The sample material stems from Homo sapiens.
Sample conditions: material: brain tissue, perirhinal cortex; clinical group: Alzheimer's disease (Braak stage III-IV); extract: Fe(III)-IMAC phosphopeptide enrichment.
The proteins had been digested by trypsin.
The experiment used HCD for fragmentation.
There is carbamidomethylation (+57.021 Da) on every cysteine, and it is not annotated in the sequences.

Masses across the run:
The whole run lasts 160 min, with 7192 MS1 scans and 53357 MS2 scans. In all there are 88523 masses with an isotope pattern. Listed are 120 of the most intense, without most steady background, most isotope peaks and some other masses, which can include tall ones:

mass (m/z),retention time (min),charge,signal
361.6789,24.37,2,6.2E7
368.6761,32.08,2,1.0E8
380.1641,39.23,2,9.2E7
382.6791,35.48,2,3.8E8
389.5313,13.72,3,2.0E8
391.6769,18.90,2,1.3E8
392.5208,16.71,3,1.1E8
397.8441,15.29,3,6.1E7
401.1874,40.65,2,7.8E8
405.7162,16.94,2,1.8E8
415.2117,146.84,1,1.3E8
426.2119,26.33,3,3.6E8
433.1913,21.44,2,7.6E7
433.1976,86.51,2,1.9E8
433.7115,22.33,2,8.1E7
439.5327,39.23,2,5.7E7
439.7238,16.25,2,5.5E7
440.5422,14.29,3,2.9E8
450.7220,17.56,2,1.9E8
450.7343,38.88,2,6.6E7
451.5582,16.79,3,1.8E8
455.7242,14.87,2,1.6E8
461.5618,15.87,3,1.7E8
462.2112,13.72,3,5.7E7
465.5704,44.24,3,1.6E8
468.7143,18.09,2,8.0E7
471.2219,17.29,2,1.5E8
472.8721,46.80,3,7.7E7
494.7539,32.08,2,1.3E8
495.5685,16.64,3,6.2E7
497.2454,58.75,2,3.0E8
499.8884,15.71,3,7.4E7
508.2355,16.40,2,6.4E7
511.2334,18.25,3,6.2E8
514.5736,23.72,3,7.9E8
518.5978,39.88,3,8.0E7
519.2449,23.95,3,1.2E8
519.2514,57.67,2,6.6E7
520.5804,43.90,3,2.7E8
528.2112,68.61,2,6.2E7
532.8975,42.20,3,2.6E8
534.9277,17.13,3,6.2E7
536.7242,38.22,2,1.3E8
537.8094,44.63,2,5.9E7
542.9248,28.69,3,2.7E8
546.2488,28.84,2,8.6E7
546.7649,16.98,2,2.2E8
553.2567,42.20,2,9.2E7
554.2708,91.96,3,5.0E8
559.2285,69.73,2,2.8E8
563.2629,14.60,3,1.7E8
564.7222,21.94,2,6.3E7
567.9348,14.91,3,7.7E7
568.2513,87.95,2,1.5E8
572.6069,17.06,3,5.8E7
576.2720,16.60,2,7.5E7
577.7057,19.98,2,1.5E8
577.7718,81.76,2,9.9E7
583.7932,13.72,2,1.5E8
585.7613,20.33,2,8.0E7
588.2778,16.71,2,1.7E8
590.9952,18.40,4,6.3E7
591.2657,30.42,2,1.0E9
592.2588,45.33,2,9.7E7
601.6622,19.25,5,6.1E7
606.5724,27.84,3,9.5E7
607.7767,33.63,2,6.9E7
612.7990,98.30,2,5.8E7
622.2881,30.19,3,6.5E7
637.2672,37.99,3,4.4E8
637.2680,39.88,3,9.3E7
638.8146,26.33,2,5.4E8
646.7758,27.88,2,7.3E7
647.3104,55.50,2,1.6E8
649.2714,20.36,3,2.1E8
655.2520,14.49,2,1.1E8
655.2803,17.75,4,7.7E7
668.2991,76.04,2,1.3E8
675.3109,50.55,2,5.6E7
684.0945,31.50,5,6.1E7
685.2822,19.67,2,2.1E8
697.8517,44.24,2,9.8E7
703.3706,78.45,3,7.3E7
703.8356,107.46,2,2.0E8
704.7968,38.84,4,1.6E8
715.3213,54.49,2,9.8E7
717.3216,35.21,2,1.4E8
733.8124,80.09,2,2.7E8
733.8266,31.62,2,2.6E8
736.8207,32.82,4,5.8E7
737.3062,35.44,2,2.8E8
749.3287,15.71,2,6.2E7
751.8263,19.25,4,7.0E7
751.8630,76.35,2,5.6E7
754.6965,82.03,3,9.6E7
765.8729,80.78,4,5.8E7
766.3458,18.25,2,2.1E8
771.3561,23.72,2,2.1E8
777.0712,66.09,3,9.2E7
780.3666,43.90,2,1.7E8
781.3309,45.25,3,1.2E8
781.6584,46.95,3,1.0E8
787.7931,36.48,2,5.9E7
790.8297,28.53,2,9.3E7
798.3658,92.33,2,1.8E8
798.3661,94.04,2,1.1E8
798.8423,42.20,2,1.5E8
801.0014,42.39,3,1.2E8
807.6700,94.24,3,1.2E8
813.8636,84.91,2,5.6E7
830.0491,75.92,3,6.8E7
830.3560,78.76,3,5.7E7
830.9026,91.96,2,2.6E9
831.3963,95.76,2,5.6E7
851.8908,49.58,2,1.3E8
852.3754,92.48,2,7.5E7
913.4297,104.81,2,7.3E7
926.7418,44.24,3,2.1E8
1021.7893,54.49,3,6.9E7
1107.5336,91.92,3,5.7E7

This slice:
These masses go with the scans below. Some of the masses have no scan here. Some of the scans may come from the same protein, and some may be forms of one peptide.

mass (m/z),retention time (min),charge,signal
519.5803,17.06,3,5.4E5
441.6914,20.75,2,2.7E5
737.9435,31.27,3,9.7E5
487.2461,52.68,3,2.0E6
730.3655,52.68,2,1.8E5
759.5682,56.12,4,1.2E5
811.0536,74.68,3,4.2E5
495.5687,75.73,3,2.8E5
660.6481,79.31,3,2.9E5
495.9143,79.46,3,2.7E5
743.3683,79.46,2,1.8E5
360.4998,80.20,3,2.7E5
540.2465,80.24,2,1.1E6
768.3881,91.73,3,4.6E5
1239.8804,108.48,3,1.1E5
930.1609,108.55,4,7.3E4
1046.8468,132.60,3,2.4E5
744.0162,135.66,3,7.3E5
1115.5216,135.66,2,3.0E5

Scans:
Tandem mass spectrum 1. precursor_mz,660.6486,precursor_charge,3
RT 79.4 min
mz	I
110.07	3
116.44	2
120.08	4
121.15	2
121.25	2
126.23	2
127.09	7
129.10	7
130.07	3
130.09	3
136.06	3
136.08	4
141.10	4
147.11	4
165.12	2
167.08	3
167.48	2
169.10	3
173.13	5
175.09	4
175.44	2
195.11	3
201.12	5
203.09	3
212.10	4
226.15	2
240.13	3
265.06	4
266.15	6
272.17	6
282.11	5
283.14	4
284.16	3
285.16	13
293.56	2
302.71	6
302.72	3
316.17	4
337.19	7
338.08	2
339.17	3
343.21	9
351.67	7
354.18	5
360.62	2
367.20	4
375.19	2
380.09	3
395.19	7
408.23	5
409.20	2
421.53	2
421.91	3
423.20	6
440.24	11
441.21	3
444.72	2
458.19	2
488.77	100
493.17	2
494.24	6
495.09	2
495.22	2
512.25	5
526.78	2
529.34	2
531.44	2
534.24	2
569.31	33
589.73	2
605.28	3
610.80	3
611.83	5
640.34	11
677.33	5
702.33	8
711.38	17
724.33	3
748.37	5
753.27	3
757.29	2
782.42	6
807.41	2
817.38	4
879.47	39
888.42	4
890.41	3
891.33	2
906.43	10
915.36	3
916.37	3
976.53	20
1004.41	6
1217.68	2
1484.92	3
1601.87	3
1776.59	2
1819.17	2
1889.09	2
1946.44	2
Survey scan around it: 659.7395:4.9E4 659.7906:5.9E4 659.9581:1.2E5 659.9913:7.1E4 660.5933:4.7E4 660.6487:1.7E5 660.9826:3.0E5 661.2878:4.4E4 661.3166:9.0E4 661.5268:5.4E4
Best hit: S[Phospho]PDLPNAASAPPAAAPEAPR
Chance of being right: 0.99
Protein: Protein phosphatase 1J (PPM1J, Q5JR12)
Annotated peaks:
mz,ion
141.10,int. AP-CO
167.08,b2-H3PO4+
169.10,int. AP
195.11,int. PP
212.10,int. PN
240.13,int. PAA
265.06,b2+
266.15,int. APP
272.17,y2+
282.11,b3-H3PO4+
283.14,int. PNA
285.16,y5++
337.19,int. APPA
343.21,y3+
354.18,int. PNAA
380.09,b3+
395.19,b4-H3PO4+
408.23,int. PPAAA
440.24,y9++
441.21,int. PNAAS
488.77,y10++
493.17,b4+
512.25,int. PNAASA
569.31,y5+
640.34,y6+
677.33,b7-H3PO4+
711.38,y7+
748.37,b8-H3PO4+
757.29,b7-H2O+
782.42,y8+
879.47,y9+
906.43,b10-H3PO4+
915.36,b9-H2O+
916.37,b9-H2O+ iso1
976.53,y10+
1004.41,b10+

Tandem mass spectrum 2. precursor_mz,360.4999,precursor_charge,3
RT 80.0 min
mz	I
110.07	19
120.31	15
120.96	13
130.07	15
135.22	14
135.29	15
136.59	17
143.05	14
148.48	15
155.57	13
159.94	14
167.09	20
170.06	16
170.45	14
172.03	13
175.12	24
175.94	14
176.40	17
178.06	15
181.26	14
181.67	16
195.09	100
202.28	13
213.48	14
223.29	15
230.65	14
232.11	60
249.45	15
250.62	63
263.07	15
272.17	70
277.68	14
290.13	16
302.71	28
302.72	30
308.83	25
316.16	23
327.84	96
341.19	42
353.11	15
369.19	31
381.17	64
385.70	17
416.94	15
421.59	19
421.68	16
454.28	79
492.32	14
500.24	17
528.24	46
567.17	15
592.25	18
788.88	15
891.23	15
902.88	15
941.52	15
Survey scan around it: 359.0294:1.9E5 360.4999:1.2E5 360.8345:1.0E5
Best hit: GHWFLS[Phospho]PR
Chance of being right: 0.99
Protein: Phytanoyl-CoA hydroxylase-interacting protein (PHYHIP, Q92561) (or a close relative)
Annotated peaks:
mz,ion
110.07,imm(H)
136.59,y2++
167.09,a2+
175.12,y1+
195.09,b2+
272.17,y2+
327.84,precursor-H3PO4+++
341.19,y3-H3PO4+
381.17,b3+
454.28,y4-H3PO4+
500.24,a4+
528.24,b4+

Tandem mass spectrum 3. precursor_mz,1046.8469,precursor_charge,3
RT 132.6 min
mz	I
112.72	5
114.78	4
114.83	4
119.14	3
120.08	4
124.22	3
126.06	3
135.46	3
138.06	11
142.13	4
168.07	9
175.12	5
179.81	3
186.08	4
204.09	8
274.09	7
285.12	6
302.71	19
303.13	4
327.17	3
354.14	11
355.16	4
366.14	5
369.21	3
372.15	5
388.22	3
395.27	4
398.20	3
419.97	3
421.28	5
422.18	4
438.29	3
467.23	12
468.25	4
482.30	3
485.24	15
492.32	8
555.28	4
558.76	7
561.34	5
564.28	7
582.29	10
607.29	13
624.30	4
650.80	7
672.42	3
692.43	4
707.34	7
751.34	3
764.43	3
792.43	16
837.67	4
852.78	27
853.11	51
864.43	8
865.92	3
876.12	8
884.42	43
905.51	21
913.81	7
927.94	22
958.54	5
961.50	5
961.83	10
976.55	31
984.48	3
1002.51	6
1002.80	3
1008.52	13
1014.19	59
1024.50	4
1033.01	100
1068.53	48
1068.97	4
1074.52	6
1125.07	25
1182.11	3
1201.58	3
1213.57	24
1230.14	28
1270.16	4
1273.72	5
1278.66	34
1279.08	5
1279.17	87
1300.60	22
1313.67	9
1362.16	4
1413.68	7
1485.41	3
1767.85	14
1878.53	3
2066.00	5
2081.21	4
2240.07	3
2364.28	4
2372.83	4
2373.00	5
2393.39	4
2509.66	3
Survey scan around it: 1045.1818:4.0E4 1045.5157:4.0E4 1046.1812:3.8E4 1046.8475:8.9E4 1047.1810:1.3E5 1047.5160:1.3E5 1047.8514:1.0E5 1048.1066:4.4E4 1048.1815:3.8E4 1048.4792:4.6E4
Best hit: ASGSLS[Phospho]PPILAPLSPGAEISPHDLSLESCR
Chance of being right: 0.99
Protein: SH2B adapter protein 1 (SH2B1, Q9NRF2)
Annotated peaks:
mz,ion
175.12,y1+
285.12,b4-H2O+
303.13,b4+
355.16,int. PGAE
369.21,int. APLS
395.27,int. PILA
398.20,b5-H2O+
421.28,int. PPIL
422.18,y3+
468.25,int. PGAEI
485.24,b6-H3PO4+
492.32,int. PPILA
555.28,int. PGAEIS
558.76,y9++
582.29,b7-H3PO4+
607.29,y10++
650.80,y11++
707.34,y12++
751.34,y6+
792.43,b9-H3PO4+
864.43,y7+
884.42,y16++
905.51,b10-H3PO4+
927.94,y17++
976.55,b11-H3PO4+
984.48,y18++
1014.19,precursor-H3PO4+++
1024.50,y19-NH3++
1033.01,y19++
1068.53,y20++
1074.52,b11+
1125.07,y21++
1213.57,y10+
1230.14,y23++
1270.16,y24-NH3++
1273.72,b14-H3PO4+
1278.66,y24++
1279.17,y24++ iso1
1300.60,y11+
1362.16,y25++
1413.68,y12+
1767.85,y16+

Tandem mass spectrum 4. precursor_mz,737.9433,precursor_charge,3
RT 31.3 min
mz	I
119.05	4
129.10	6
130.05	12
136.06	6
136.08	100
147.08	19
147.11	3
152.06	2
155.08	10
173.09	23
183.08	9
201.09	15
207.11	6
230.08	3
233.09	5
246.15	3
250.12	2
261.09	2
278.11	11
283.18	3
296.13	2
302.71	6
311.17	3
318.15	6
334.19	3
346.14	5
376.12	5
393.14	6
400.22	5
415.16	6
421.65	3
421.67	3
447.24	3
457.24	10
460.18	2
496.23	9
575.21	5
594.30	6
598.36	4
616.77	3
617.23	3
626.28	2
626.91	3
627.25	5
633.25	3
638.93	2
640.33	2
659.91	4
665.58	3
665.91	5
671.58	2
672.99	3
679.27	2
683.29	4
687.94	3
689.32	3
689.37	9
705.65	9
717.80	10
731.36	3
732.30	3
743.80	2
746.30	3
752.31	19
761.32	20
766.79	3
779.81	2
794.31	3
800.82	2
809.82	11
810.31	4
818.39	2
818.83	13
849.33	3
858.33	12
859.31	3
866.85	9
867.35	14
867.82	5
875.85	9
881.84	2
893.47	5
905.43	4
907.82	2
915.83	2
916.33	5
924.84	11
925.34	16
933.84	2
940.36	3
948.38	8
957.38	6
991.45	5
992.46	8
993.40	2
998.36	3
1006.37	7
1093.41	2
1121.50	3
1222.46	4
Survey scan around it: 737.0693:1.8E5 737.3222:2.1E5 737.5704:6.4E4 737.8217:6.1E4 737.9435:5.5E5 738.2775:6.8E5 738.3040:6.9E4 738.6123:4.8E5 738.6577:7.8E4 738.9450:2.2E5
Best hit: EAYNDSS[Phospho]DEESSSHHGPGVQ
Chance of being right: 0.95
Protein: DnaJ homolog subfamily A member 2 (DNAJA2, O60884)
Annotated peaks:
mz,ion
130.05,y1-NH3+
136.08,imm(Y)
147.08,y1+
155.08,int. GP
173.09,a2+
183.08,b2-H2O+
201.09,b2+
230.08,int. ND
246.15,y2+
250.12,int. YN-CO
278.11,int. YN
311.17,int. GPGV
346.14,b3-H2O+
393.14,int. YND
400.22,y4+
457.24,y5+
460.18,b4-H2O+
575.21,b5-H2O+
594.30,y6+
616.77,y12-H2O++
683.29,y13++
717.80,y14-H3PO4++
731.36,y7+
761.32,y15-H3PO4++
766.79,y14++
810.31,y15++
818.39,y8+
818.83,y16-H3PO4++
859.31,y16-NH3++
867.82,y16++
875.85,y17-H3PO4++
905.43,y9+
915.83,y17-H2O++
916.33,y17-NH3++
924.84,y17++
925.34,y17++ iso1
957.38,y18-H3PO4++
992.46,y10+
1006.37,y18++
1121.50,y11+

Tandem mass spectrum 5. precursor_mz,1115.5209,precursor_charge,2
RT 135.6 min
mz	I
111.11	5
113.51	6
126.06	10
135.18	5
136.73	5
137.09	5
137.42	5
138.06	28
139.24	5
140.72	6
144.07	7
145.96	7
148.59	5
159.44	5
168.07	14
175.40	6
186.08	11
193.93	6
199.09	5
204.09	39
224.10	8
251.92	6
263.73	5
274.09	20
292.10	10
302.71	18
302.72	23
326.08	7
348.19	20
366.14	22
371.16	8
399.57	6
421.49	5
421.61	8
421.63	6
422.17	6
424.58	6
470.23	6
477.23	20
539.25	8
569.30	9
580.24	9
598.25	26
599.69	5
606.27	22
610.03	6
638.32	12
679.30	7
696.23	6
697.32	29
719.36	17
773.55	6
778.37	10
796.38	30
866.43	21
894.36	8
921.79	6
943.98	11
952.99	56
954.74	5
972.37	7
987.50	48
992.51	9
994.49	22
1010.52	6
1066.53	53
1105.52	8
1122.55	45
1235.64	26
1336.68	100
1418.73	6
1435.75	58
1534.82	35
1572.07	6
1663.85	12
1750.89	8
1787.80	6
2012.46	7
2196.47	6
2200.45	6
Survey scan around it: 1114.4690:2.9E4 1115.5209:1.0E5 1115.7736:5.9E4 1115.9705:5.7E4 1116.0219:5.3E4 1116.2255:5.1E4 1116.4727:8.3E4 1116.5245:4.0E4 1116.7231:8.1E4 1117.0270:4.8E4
Best hit: TGS[Phospho]PGSEVVTLQQFLEESNK
Chance of being right: 0.85
Also possible: T[Phospho]GSPGSEVVTLQQFLEESNK - 0.15
The doubt is over which residue is modified.
Protein: Girdin (CCDC88A, Q3V6T2)
Annotated peaks, assuming the first:
mz,ion
326.08,b3+
348.19,y3+
371.16,int. PGSE
470.23,int. PGSEV
477.23,y4+
569.30,int. PGSEVV
598.25,b7-H3PO4+
606.27,y5+
696.23,b7+
697.32,b8-H3PO4+
719.36,y6+
796.38,b9-H3PO4+
866.43,y7+
894.36,b9+
943.98,y17-H2O++
952.99,y17++
987.50,y18-H3PO4++
994.49,y8+
1010.52,b11-H3PO4+
1066.53,precursor-H3PO4++
1105.52,y9-NH3+
1122.55,y9+
1235.64,y10+
1336.68,y11+
1418.73,y12-NH3+
1435.75,y12+
1534.82,y13+
1663.85,y14+
1750.89,y15+

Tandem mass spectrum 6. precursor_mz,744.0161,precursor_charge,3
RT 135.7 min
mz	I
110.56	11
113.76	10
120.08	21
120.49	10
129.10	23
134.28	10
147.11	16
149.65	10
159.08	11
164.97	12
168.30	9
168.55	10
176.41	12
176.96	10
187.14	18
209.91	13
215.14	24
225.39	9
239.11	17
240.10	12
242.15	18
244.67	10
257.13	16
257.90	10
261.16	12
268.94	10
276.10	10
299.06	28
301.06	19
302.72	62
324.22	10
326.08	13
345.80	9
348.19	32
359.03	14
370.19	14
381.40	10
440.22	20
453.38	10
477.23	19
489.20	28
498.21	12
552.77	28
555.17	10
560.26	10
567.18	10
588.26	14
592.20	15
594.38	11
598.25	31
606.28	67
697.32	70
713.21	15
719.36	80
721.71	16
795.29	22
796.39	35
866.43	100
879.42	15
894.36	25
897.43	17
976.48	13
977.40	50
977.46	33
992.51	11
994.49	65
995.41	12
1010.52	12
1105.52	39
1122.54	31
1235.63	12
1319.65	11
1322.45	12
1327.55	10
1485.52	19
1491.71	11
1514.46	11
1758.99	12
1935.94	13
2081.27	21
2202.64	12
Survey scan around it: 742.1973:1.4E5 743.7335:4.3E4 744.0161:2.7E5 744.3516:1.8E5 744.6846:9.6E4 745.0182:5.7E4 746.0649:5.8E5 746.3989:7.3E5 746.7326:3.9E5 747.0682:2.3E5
Same neutral mass as scan 5, at another charge and at about the same time. Shared peaks include that scan's y3+, y4+, y5+, y6+, y7+, y8+, y9+ and y10+.
Best hit: TGS[Phospho]PGSEVVTLQQFLEESNK
Chance of being right: 0.90
Also possible: T[Phospho]GSPGSEVVTLQQFLEESNK - 0.05
The doubt is over which residue is modified.
Protein: Girdin (CCDC88A, Q3V6T2)
Annotated peaks, assuming the first:
mz,ion
120.08,imm(F)
129.10,y1-H2O+
147.11,y1+
159.08,b2+
187.14,int. TL-CO
215.14,int. TL
242.15,int. LQ
257.13,int. QQ
261.16,y2+
326.08,b3+
348.19,y3+
477.23,y4+
552.77,y9-H2O++
567.18,b6+
588.26,y5-H2O+
598.25,b7-H3PO4+
606.28,y5+
697.32,b8-H3PO4+
719.36,y6+
795.29,b8+
796.39,b9-H3PO4+
866.43,y7+
894.36,b9+
897.43,b10-H3PO4+
976.48,y8-H2O+
977.40,b10-H2O+
977.46,y8-NH3+
994.49,y8+
995.41,b10+
1010.52,b11-H3PO4+
1105.52,y9-NH3+
1122.54,y9+
1235.63,y10+
1319.65,y11-NH3+

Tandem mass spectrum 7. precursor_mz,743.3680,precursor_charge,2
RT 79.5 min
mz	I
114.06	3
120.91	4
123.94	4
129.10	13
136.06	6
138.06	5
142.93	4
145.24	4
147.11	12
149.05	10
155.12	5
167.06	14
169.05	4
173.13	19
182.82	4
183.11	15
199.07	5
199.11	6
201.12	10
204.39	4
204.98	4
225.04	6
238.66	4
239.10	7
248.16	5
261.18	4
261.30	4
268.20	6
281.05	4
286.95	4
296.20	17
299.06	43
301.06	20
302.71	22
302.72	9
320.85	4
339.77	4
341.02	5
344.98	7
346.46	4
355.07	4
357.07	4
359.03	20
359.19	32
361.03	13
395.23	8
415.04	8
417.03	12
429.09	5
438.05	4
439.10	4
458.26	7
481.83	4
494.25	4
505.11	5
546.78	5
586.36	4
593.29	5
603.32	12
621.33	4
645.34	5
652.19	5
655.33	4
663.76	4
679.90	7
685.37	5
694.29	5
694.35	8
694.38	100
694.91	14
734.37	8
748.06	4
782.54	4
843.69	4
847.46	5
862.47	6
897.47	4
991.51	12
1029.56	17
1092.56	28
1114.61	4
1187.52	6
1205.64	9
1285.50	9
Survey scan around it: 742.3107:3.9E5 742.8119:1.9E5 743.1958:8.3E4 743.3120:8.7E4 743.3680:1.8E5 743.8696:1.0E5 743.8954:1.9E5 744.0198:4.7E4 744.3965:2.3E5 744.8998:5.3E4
Best hit: T[Phospho]VITEEFKVPDK
Chance of being right: 0.99
Protein: Far upstream element-binding protein 3 (FUBP3, Q96I24)
Annotated peaks:
mz,ion
129.10,y1-H2O+
147.11,y1+
183.11,b2-H3PO4+
296.20,b3-H3PO4+
359.19,y3+
458.26,y4+
546.78,y9++
586.36,y5+
603.32,y10++
621.33,b11-H3PO4++
655.33,b6-H3PO4+
694.38,precursor-H3PO4++
862.47,y7+
991.51,y8+
1029.56,b9-H3PO4+
1092.56,y9+
1205.64,y10+

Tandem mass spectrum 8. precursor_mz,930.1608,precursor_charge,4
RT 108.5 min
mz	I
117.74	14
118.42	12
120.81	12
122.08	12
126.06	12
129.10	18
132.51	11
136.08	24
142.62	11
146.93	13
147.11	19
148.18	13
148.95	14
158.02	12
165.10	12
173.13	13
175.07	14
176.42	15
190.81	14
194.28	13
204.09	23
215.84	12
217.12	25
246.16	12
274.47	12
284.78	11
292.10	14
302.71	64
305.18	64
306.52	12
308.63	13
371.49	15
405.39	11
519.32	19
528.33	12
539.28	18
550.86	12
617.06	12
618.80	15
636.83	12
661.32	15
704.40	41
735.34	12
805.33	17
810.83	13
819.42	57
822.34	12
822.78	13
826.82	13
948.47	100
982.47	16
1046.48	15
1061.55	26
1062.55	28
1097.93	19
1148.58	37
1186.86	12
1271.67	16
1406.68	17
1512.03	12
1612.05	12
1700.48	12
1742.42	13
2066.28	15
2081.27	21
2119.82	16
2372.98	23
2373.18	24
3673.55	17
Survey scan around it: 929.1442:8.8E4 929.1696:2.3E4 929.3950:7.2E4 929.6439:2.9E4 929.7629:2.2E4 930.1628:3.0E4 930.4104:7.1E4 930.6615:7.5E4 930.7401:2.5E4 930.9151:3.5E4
Best hit: SDSS[Phospho]EGFLQLPHQDSQDSSSVGSNSLEDGQTLGTK
Chance of being right: 0.30
Also possible: S[Phospho]DSSEGFLQLPHQDSQDSSSVGSNSLEDGQTLGTK - 0.30; SDS[Phospho]SEGFLQLPHQDSQDSSSVGSNSLEDGQTLGTK - 0.25; anything else - 0.15
The doubt is over which residue is modified.
Protein: Girdin (CCDC88A, Q3V6T2)
Annotated peaks, assuming the first:
mz,ion
129.10,y1-H2O+
147.11,y1+
175.07,a2+
305.18,y3+
519.32,y5+
704.40,y7+
805.33,b8-H3PO4+
819.42,y8+
948.47,y9+
1046.48,b10-H3PO4+
1061.55,y10+
1062.55,y10+ iso1
1097.93,b20-H2O++
1148.58,y11+
1406.68,y14+

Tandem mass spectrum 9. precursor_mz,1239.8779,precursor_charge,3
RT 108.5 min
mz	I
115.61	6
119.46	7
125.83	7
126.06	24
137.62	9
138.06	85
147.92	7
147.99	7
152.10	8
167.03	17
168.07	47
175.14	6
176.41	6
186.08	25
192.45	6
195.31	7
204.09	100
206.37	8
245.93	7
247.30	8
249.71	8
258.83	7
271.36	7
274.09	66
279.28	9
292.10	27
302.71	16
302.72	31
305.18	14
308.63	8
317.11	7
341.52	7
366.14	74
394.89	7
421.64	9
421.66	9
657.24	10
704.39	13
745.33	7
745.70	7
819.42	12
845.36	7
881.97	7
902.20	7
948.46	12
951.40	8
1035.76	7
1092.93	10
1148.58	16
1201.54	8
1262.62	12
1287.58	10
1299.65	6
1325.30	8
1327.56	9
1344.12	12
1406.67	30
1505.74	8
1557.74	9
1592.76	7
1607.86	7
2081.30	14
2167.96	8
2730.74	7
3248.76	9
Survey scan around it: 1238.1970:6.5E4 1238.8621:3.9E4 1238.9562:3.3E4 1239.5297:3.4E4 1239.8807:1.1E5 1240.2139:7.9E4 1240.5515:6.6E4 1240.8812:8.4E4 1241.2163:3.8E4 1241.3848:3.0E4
Best hit: SDSSEGFLQLPHQDS[Phospho]QDSSSVGSNSLEDGQTLGTK
Chance of being right: 0.30
Also possible: S[Phospho]DSSEGFLQLPHQDSQDSSSVGSNSLEDGQTLGTK - 0.15; SDSSEGFLQLPHQDSQDS[Phospho]SSVGSNSLEDGQTLGTK - 0.15; SDSSEGFLQLPHQDSQDSS[Phospho]SVGSNSLEDGQTLGTK - 0.10; anything else - 0.30
The doubt is over which residue is modified.
Protein: Girdin (CCDC88A, Q3V6T2), if the peptide is right
Annotated peaks, assuming the first:
mz,ion
305.18,y3+
704.39,y7+
819.42,y8+
948.46,y9+
951.40,b9+
1148.58,y11+
1262.62,y12+
1327.56,y25++
1406.67,y14+
1505.74,y15+
1557.74,y30-H3PO4++

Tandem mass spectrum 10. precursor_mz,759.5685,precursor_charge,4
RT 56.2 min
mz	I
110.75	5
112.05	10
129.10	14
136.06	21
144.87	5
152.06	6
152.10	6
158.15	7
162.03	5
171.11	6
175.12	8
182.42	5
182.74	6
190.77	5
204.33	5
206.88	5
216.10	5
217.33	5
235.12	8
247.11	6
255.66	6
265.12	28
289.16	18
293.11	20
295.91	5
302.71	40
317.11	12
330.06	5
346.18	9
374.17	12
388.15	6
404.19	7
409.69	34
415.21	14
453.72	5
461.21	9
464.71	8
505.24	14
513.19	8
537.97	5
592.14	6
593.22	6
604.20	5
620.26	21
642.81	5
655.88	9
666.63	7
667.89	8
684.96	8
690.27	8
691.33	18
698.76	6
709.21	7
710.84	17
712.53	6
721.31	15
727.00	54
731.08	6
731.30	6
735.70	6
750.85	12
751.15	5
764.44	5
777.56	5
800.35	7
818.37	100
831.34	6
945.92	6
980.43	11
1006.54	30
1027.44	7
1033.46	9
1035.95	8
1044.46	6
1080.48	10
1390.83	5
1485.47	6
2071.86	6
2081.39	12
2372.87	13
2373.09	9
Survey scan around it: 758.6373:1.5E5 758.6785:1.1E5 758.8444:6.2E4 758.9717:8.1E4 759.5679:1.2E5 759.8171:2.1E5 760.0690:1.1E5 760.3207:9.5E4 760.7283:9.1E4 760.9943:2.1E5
Best hit: EYVSNDAAQS[Phospho]DDEEKLQSQPTDTDGGR
Chance of being right: 0.90
Protein: WD repeat-containing protein 44 (WDR44, Q5JSH3)
Annotated peaks:
mz,ion
175.12,y1+
265.12,a2+
289.16,y3+
293.11,b2+
317.11,int. SND
374.17,b3-H2O+
388.15,int. SNDA
404.19,y4+
409.69,y8++
461.21,b4-H2O+
464.71,y9-H2O++
505.24,y5+
620.26,y6+
690.27,b6-H2O+
721.31,y7+
800.35,y8-H2O+
818.37,y8+
945.92,y17++
980.43,y18-H3PO4++
1033.46,y10+
1044.46,y19-H3PO4++

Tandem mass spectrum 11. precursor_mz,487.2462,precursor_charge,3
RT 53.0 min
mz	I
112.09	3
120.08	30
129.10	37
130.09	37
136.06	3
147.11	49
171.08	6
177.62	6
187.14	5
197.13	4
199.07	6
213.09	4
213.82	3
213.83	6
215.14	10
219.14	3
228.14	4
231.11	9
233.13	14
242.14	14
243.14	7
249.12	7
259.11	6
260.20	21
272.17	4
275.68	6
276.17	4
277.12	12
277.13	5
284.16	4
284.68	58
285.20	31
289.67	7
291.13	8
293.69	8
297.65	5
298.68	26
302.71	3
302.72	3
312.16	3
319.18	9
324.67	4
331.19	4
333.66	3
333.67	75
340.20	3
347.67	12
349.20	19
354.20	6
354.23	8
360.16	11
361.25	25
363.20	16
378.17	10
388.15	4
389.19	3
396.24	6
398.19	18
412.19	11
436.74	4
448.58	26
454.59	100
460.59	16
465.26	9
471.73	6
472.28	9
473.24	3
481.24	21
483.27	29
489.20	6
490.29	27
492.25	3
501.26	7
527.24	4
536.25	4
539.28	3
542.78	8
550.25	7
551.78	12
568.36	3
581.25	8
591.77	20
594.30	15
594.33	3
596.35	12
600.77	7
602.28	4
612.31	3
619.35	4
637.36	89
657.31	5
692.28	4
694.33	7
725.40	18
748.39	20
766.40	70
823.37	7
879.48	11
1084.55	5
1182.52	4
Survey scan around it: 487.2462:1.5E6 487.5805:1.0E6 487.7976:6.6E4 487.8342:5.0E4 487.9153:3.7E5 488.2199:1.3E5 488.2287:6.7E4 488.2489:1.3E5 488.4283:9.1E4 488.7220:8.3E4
Best hit: RKS[Phospho]ELEFETLK
Chance of being right: 0.99
Protein: WD repeat-containing protein 44 (WDR44, Q5JSH3)
Annotated peaks:
mz,ion
112.09,imm(R-NH3)
120.08,imm(F)
129.10,y1-H2O+
130.09,y1-NH3+
147.11,y1+
177.62,b3-H3PO4++
187.14,int. TL-CO
197.13,int. TL-H2O
215.14,int. TL
242.14,b4-H3PO4++
243.14,int. EL
249.12,int. EF-CO
259.11,int. EF-H2O
260.20,y2+
277.12,int. EF
285.20,b2+
291.13,b4++
298.68,b5-H3PO4++
319.18,y5++
347.67,b5++
354.23,b3-H3PO4+
360.16,int. FET-H2O
361.25,y3+
363.20,b6-H3PO4++
378.17,int. FET
412.19,b6++
436.74,b7-H3PO4++
454.59,precursor-H3PO4+++
472.28,y4-H2O+
481.24,precursor-H2O+++
483.27,b4-H3PO4+
490.29,y4+
501.26,b8-H3PO4++
539.28,y9-H3PO4++
550.25,b8++
551.78,b9-H3PO4++
581.25,b4+
591.77,b9-H2O++
596.35,b5-H3PO4+
600.77,b9++
619.35,y5-H2O+
637.36,y5+
657.31,b10++
694.33,b5+
725.40,b6-H3PO4+
748.39,y6-H2O+
766.40,y6+
823.37,b6+
879.48,y7+
1182.52,b9-H2O+

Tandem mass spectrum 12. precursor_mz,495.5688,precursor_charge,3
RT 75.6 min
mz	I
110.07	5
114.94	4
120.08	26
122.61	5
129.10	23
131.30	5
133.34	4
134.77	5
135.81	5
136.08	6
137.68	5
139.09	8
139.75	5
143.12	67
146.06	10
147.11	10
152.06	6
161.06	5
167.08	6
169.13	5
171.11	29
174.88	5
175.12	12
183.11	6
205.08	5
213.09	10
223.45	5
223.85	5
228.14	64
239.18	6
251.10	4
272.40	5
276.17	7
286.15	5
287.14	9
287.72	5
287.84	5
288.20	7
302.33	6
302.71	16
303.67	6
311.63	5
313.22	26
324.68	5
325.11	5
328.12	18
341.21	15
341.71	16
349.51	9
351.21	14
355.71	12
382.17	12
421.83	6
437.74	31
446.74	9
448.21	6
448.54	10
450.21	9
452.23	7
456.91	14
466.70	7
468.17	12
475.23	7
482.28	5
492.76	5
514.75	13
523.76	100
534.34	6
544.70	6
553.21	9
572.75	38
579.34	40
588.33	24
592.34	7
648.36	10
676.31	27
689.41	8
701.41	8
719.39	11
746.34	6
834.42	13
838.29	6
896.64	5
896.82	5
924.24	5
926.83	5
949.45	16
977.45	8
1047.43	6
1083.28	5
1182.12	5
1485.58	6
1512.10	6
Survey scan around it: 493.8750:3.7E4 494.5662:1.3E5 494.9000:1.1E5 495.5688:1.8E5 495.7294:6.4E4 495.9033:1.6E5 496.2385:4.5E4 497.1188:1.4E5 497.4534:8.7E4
Best hit: GLGLPDDAS[Phospho]PGHLR
Chance of being right: 0.99
Protein: Phospholipid phosphatase-related protein type 3 (PLPPR3, Q6T4P5)
Annotated peaks:
mz,ion
110.07,imm(H)
143.12,a2+
171.11,b2+
175.12,y1+
213.09,int. PD
228.14,b3+
288.20,y2+
324.68,y6-H3PO4++
328.12,int. PDD
466.70,y8++
475.23,y9-H3PO4++
482.28,y4+
523.76,y10-H3PO4++
572.75,y10++
579.34,y5+
648.36,y6-H3PO4+
719.39,y7-H3PO4+
746.34,y6+
834.42,y8-H3PO4+
949.45,y9-H3PO4+
1047.43,y9+

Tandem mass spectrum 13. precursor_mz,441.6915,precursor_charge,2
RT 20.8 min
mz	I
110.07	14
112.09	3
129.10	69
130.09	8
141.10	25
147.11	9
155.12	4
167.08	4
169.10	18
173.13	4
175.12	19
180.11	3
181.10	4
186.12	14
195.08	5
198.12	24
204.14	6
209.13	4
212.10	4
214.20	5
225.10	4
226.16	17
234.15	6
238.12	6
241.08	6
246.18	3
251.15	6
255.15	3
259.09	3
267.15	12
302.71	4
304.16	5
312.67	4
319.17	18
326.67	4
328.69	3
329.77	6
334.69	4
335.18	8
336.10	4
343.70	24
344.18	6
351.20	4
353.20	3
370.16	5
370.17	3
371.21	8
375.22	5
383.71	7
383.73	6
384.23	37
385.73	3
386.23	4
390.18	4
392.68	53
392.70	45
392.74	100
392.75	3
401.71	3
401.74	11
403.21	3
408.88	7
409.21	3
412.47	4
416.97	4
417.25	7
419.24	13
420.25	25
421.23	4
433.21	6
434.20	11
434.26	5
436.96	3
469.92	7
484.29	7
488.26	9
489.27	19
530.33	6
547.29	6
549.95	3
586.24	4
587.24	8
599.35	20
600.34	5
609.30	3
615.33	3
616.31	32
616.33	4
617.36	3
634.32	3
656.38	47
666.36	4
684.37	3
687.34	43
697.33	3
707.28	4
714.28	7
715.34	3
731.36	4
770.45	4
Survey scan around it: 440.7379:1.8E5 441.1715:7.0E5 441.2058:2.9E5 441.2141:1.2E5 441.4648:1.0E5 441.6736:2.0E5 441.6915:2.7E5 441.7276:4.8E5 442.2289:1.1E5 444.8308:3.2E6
Best hit: PAS[Phospho]LDSGR
Chance of being right: 0.90
Also possible: PAS[Phospho]SSTPR - 0.05
The fragments do not clearly separate these candidates.
Protein: Girdin (CCDC88A, Q3V6T2)
Annotated peaks, assuming the first:
mz,ion
112.09,imm(R-NH3)
141.10,a2+
169.10,b2+
175.12,y1+
238.12,b3-H3PO4+
319.17,y3+
336.10,b3+
344.18,y7-H3PO4++
351.20,b4-H3PO4+
392.70,precursor-H3PO4++
434.20,y4+
547.29,y5+
616.31,y6-H3PO4+
687.34,y7-H3PO4+
714.28,y6+

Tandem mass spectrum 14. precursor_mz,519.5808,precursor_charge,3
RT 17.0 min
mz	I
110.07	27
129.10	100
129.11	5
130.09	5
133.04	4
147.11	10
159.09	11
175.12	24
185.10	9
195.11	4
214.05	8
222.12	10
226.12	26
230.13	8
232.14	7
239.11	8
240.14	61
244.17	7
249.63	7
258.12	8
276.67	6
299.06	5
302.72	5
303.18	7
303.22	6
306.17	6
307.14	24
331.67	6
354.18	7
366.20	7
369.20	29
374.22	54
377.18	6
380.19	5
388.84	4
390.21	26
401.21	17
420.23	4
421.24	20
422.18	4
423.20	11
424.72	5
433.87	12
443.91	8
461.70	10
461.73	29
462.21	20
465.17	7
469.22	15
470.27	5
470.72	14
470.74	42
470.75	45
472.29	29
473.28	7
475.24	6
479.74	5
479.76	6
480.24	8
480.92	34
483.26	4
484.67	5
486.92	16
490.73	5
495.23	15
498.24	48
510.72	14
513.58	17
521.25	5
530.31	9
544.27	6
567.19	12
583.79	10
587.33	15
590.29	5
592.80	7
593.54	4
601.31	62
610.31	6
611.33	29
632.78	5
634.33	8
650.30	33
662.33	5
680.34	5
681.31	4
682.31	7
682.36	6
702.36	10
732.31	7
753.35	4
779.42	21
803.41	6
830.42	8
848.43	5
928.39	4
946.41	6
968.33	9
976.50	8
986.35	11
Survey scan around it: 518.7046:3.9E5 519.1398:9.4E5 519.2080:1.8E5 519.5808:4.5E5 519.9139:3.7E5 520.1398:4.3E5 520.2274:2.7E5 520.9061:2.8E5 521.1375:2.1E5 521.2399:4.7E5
Best hit: EKPQQS[Phospho]PAIEHGR
Chance of being right: 0.99
Protein: Myeloid leukemia factor 1 (MLF1, P58340)
Annotated peaks:
mz,ion
110.07,imm(H)
175.12,y1+
185.10,y3++
232.14,y2+
240.14,b2-H2O+
249.63,y4++
306.17,y5++
354.18,int. PQQ
369.20,y3+
380.19,int. IEH
390.21,y7++
424.72,b8-H3PO4++
433.87,y11+++
480.24,y4-H2O+
483.26,b4+
486.92,precursor-H3PO4+++
498.24,y4+
513.58,precursor-H2O+++
601.31,y11-H3PO4++
611.33,y5+
650.30,y11++
680.34,b6-H3PO4+
682.36,y6+
779.42,y7+
848.43,b8-H3PO4+
928.39,b8-H2O+
946.41,b8+
976.50,y9-H3PO4+

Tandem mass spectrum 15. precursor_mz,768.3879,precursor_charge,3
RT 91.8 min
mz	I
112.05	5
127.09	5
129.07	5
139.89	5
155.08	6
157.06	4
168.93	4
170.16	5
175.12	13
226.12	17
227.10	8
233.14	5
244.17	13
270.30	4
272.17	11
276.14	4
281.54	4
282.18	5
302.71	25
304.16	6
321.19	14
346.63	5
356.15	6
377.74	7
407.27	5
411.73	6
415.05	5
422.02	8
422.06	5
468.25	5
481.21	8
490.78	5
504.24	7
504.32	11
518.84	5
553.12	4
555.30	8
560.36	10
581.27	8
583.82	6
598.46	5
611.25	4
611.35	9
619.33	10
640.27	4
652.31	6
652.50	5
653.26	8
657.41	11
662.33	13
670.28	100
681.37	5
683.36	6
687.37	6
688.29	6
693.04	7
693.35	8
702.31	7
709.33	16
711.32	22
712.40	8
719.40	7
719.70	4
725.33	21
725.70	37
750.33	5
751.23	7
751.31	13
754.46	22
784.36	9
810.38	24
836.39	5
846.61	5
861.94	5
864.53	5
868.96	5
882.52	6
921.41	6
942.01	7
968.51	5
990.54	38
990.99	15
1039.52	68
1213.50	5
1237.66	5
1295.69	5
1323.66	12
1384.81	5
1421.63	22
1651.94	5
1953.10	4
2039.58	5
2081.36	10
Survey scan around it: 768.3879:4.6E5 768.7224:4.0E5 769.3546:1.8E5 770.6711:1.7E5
Best hit: AGPPPLVHIPEEGAQTGAGLS[Phospho]PK
Chance of being right: 0.99
Protein: Phospholipid phosphatase-related protein type 3 (PLPPR3, Q6T4P5)
Annotated peaks:
mz,ion
129.07,b2+
226.12,b3+
244.17,y2+
356.15,int. PEE
407.27,int. PPLV
504.32,int. PPPLV
560.36,int. PLVHI
581.27,y5+
611.35,y7-H3PO4+
619.33,b12++
652.31,y6+
657.41,int. PPLVHI
662.33,y14-H3PO4++
683.36,b14++
693.35,y20+++
702.31,y14-H2O++
709.33,y7+
711.32,y14++
712.40,y8-H3PO4+
725.70,y21+++
810.38,y8+
836.39,y16++
861.94,b18++
882.52,b9+
921.41,y9-NH3+
942.01,y19-H3PO4++
968.51,y11-H3PO4+
990.54,y20-H3PO4++
990.99,y19++
1039.52,y20++
1237.66,b12+
1323.66,y14-H3PO4+
1421.63,y14+

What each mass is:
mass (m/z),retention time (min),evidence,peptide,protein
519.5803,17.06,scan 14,EKPQQS[Phospho]PAIEHGR,MLF1
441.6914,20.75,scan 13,PAS[Phospho]LDSGR,CCDC88A
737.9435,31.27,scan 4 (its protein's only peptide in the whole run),EAYNDSS[Phospho]DEESSSHHGPGVQ,DNAJA2 (rests on one peptide)
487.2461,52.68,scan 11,RKS[Phospho]ELEFETLK,WDR44
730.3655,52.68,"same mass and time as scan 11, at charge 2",RKS[Phospho]ELEFETLK,WDR44
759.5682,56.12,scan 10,EYVSNDAAQS[Phospho]DDEEKLQSQPTDTDGGR,WDR44
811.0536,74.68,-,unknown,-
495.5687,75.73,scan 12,GLGLPDDAS[Phospho]PGHLR,PLPPR3
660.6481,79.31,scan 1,S[Phospho]PDLPNAASAPPAAAPEAPR,PPM1J
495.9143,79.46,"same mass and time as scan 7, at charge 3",T[Phospho]VITEEFKVPDK,FUBP3
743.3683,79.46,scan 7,T[Phospho]VITEEFKVPDK,FUBP3
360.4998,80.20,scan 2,GHWFLS[Phospho]PR,PHYHIP (or a close relative)
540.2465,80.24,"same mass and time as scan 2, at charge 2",GHWFLS[Phospho]PR,PHYHIP (or a close relative)
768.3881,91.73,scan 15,AGPPPLVHIPEEGAQTGAGLS[Phospho]PK,PLPPR3
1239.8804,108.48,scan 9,SDSSEGFLQLPHQDS[Phospho]QDSSSVGSNSLEDGQTLGTK (only a guess),"CCDC88A, if the peptide is right"
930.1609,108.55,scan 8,SDSS[Phospho]EGFLQLPHQDSQDSSSVGSNSLEDGQTLGTK (site uncertain),CCDC88A
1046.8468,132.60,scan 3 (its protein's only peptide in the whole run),ASGSLS[Phospho]PPILAPLSPGAEISPHDLSLESCR,SH2B1 (rests on one peptide)
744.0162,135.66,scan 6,TGS[Phospho]PGSEVVTLQQFLEESNK (site uncertain),CCDC88A
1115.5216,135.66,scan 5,TGS[Phospho]PGSEVVTLQQFLEESNK (site uncertain),CCDC88A

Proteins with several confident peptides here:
- Scans 5, 6, 8 and 13: 3 peptides of Girdin (CCDC88A, Q3V6T2). These scans cover residues 1425-1459, 1585-1592 and 1673-1692 of its 1871 residues. Scan 9 may belong here too.
- Scans 10 and 11: 2 peptides of WD repeat-containing protein 44 (WDR44, Q5JSH3). These scans cover residues 260-270 and 394-420 of its 913 residues.
- Scans 12 and 15: 2 peptides of Phospholipid phosphatase-related protein type 3 (PLPPR3, Q6T4P5). These scans cover residues 420-433 and 488-510 of its 718 residues.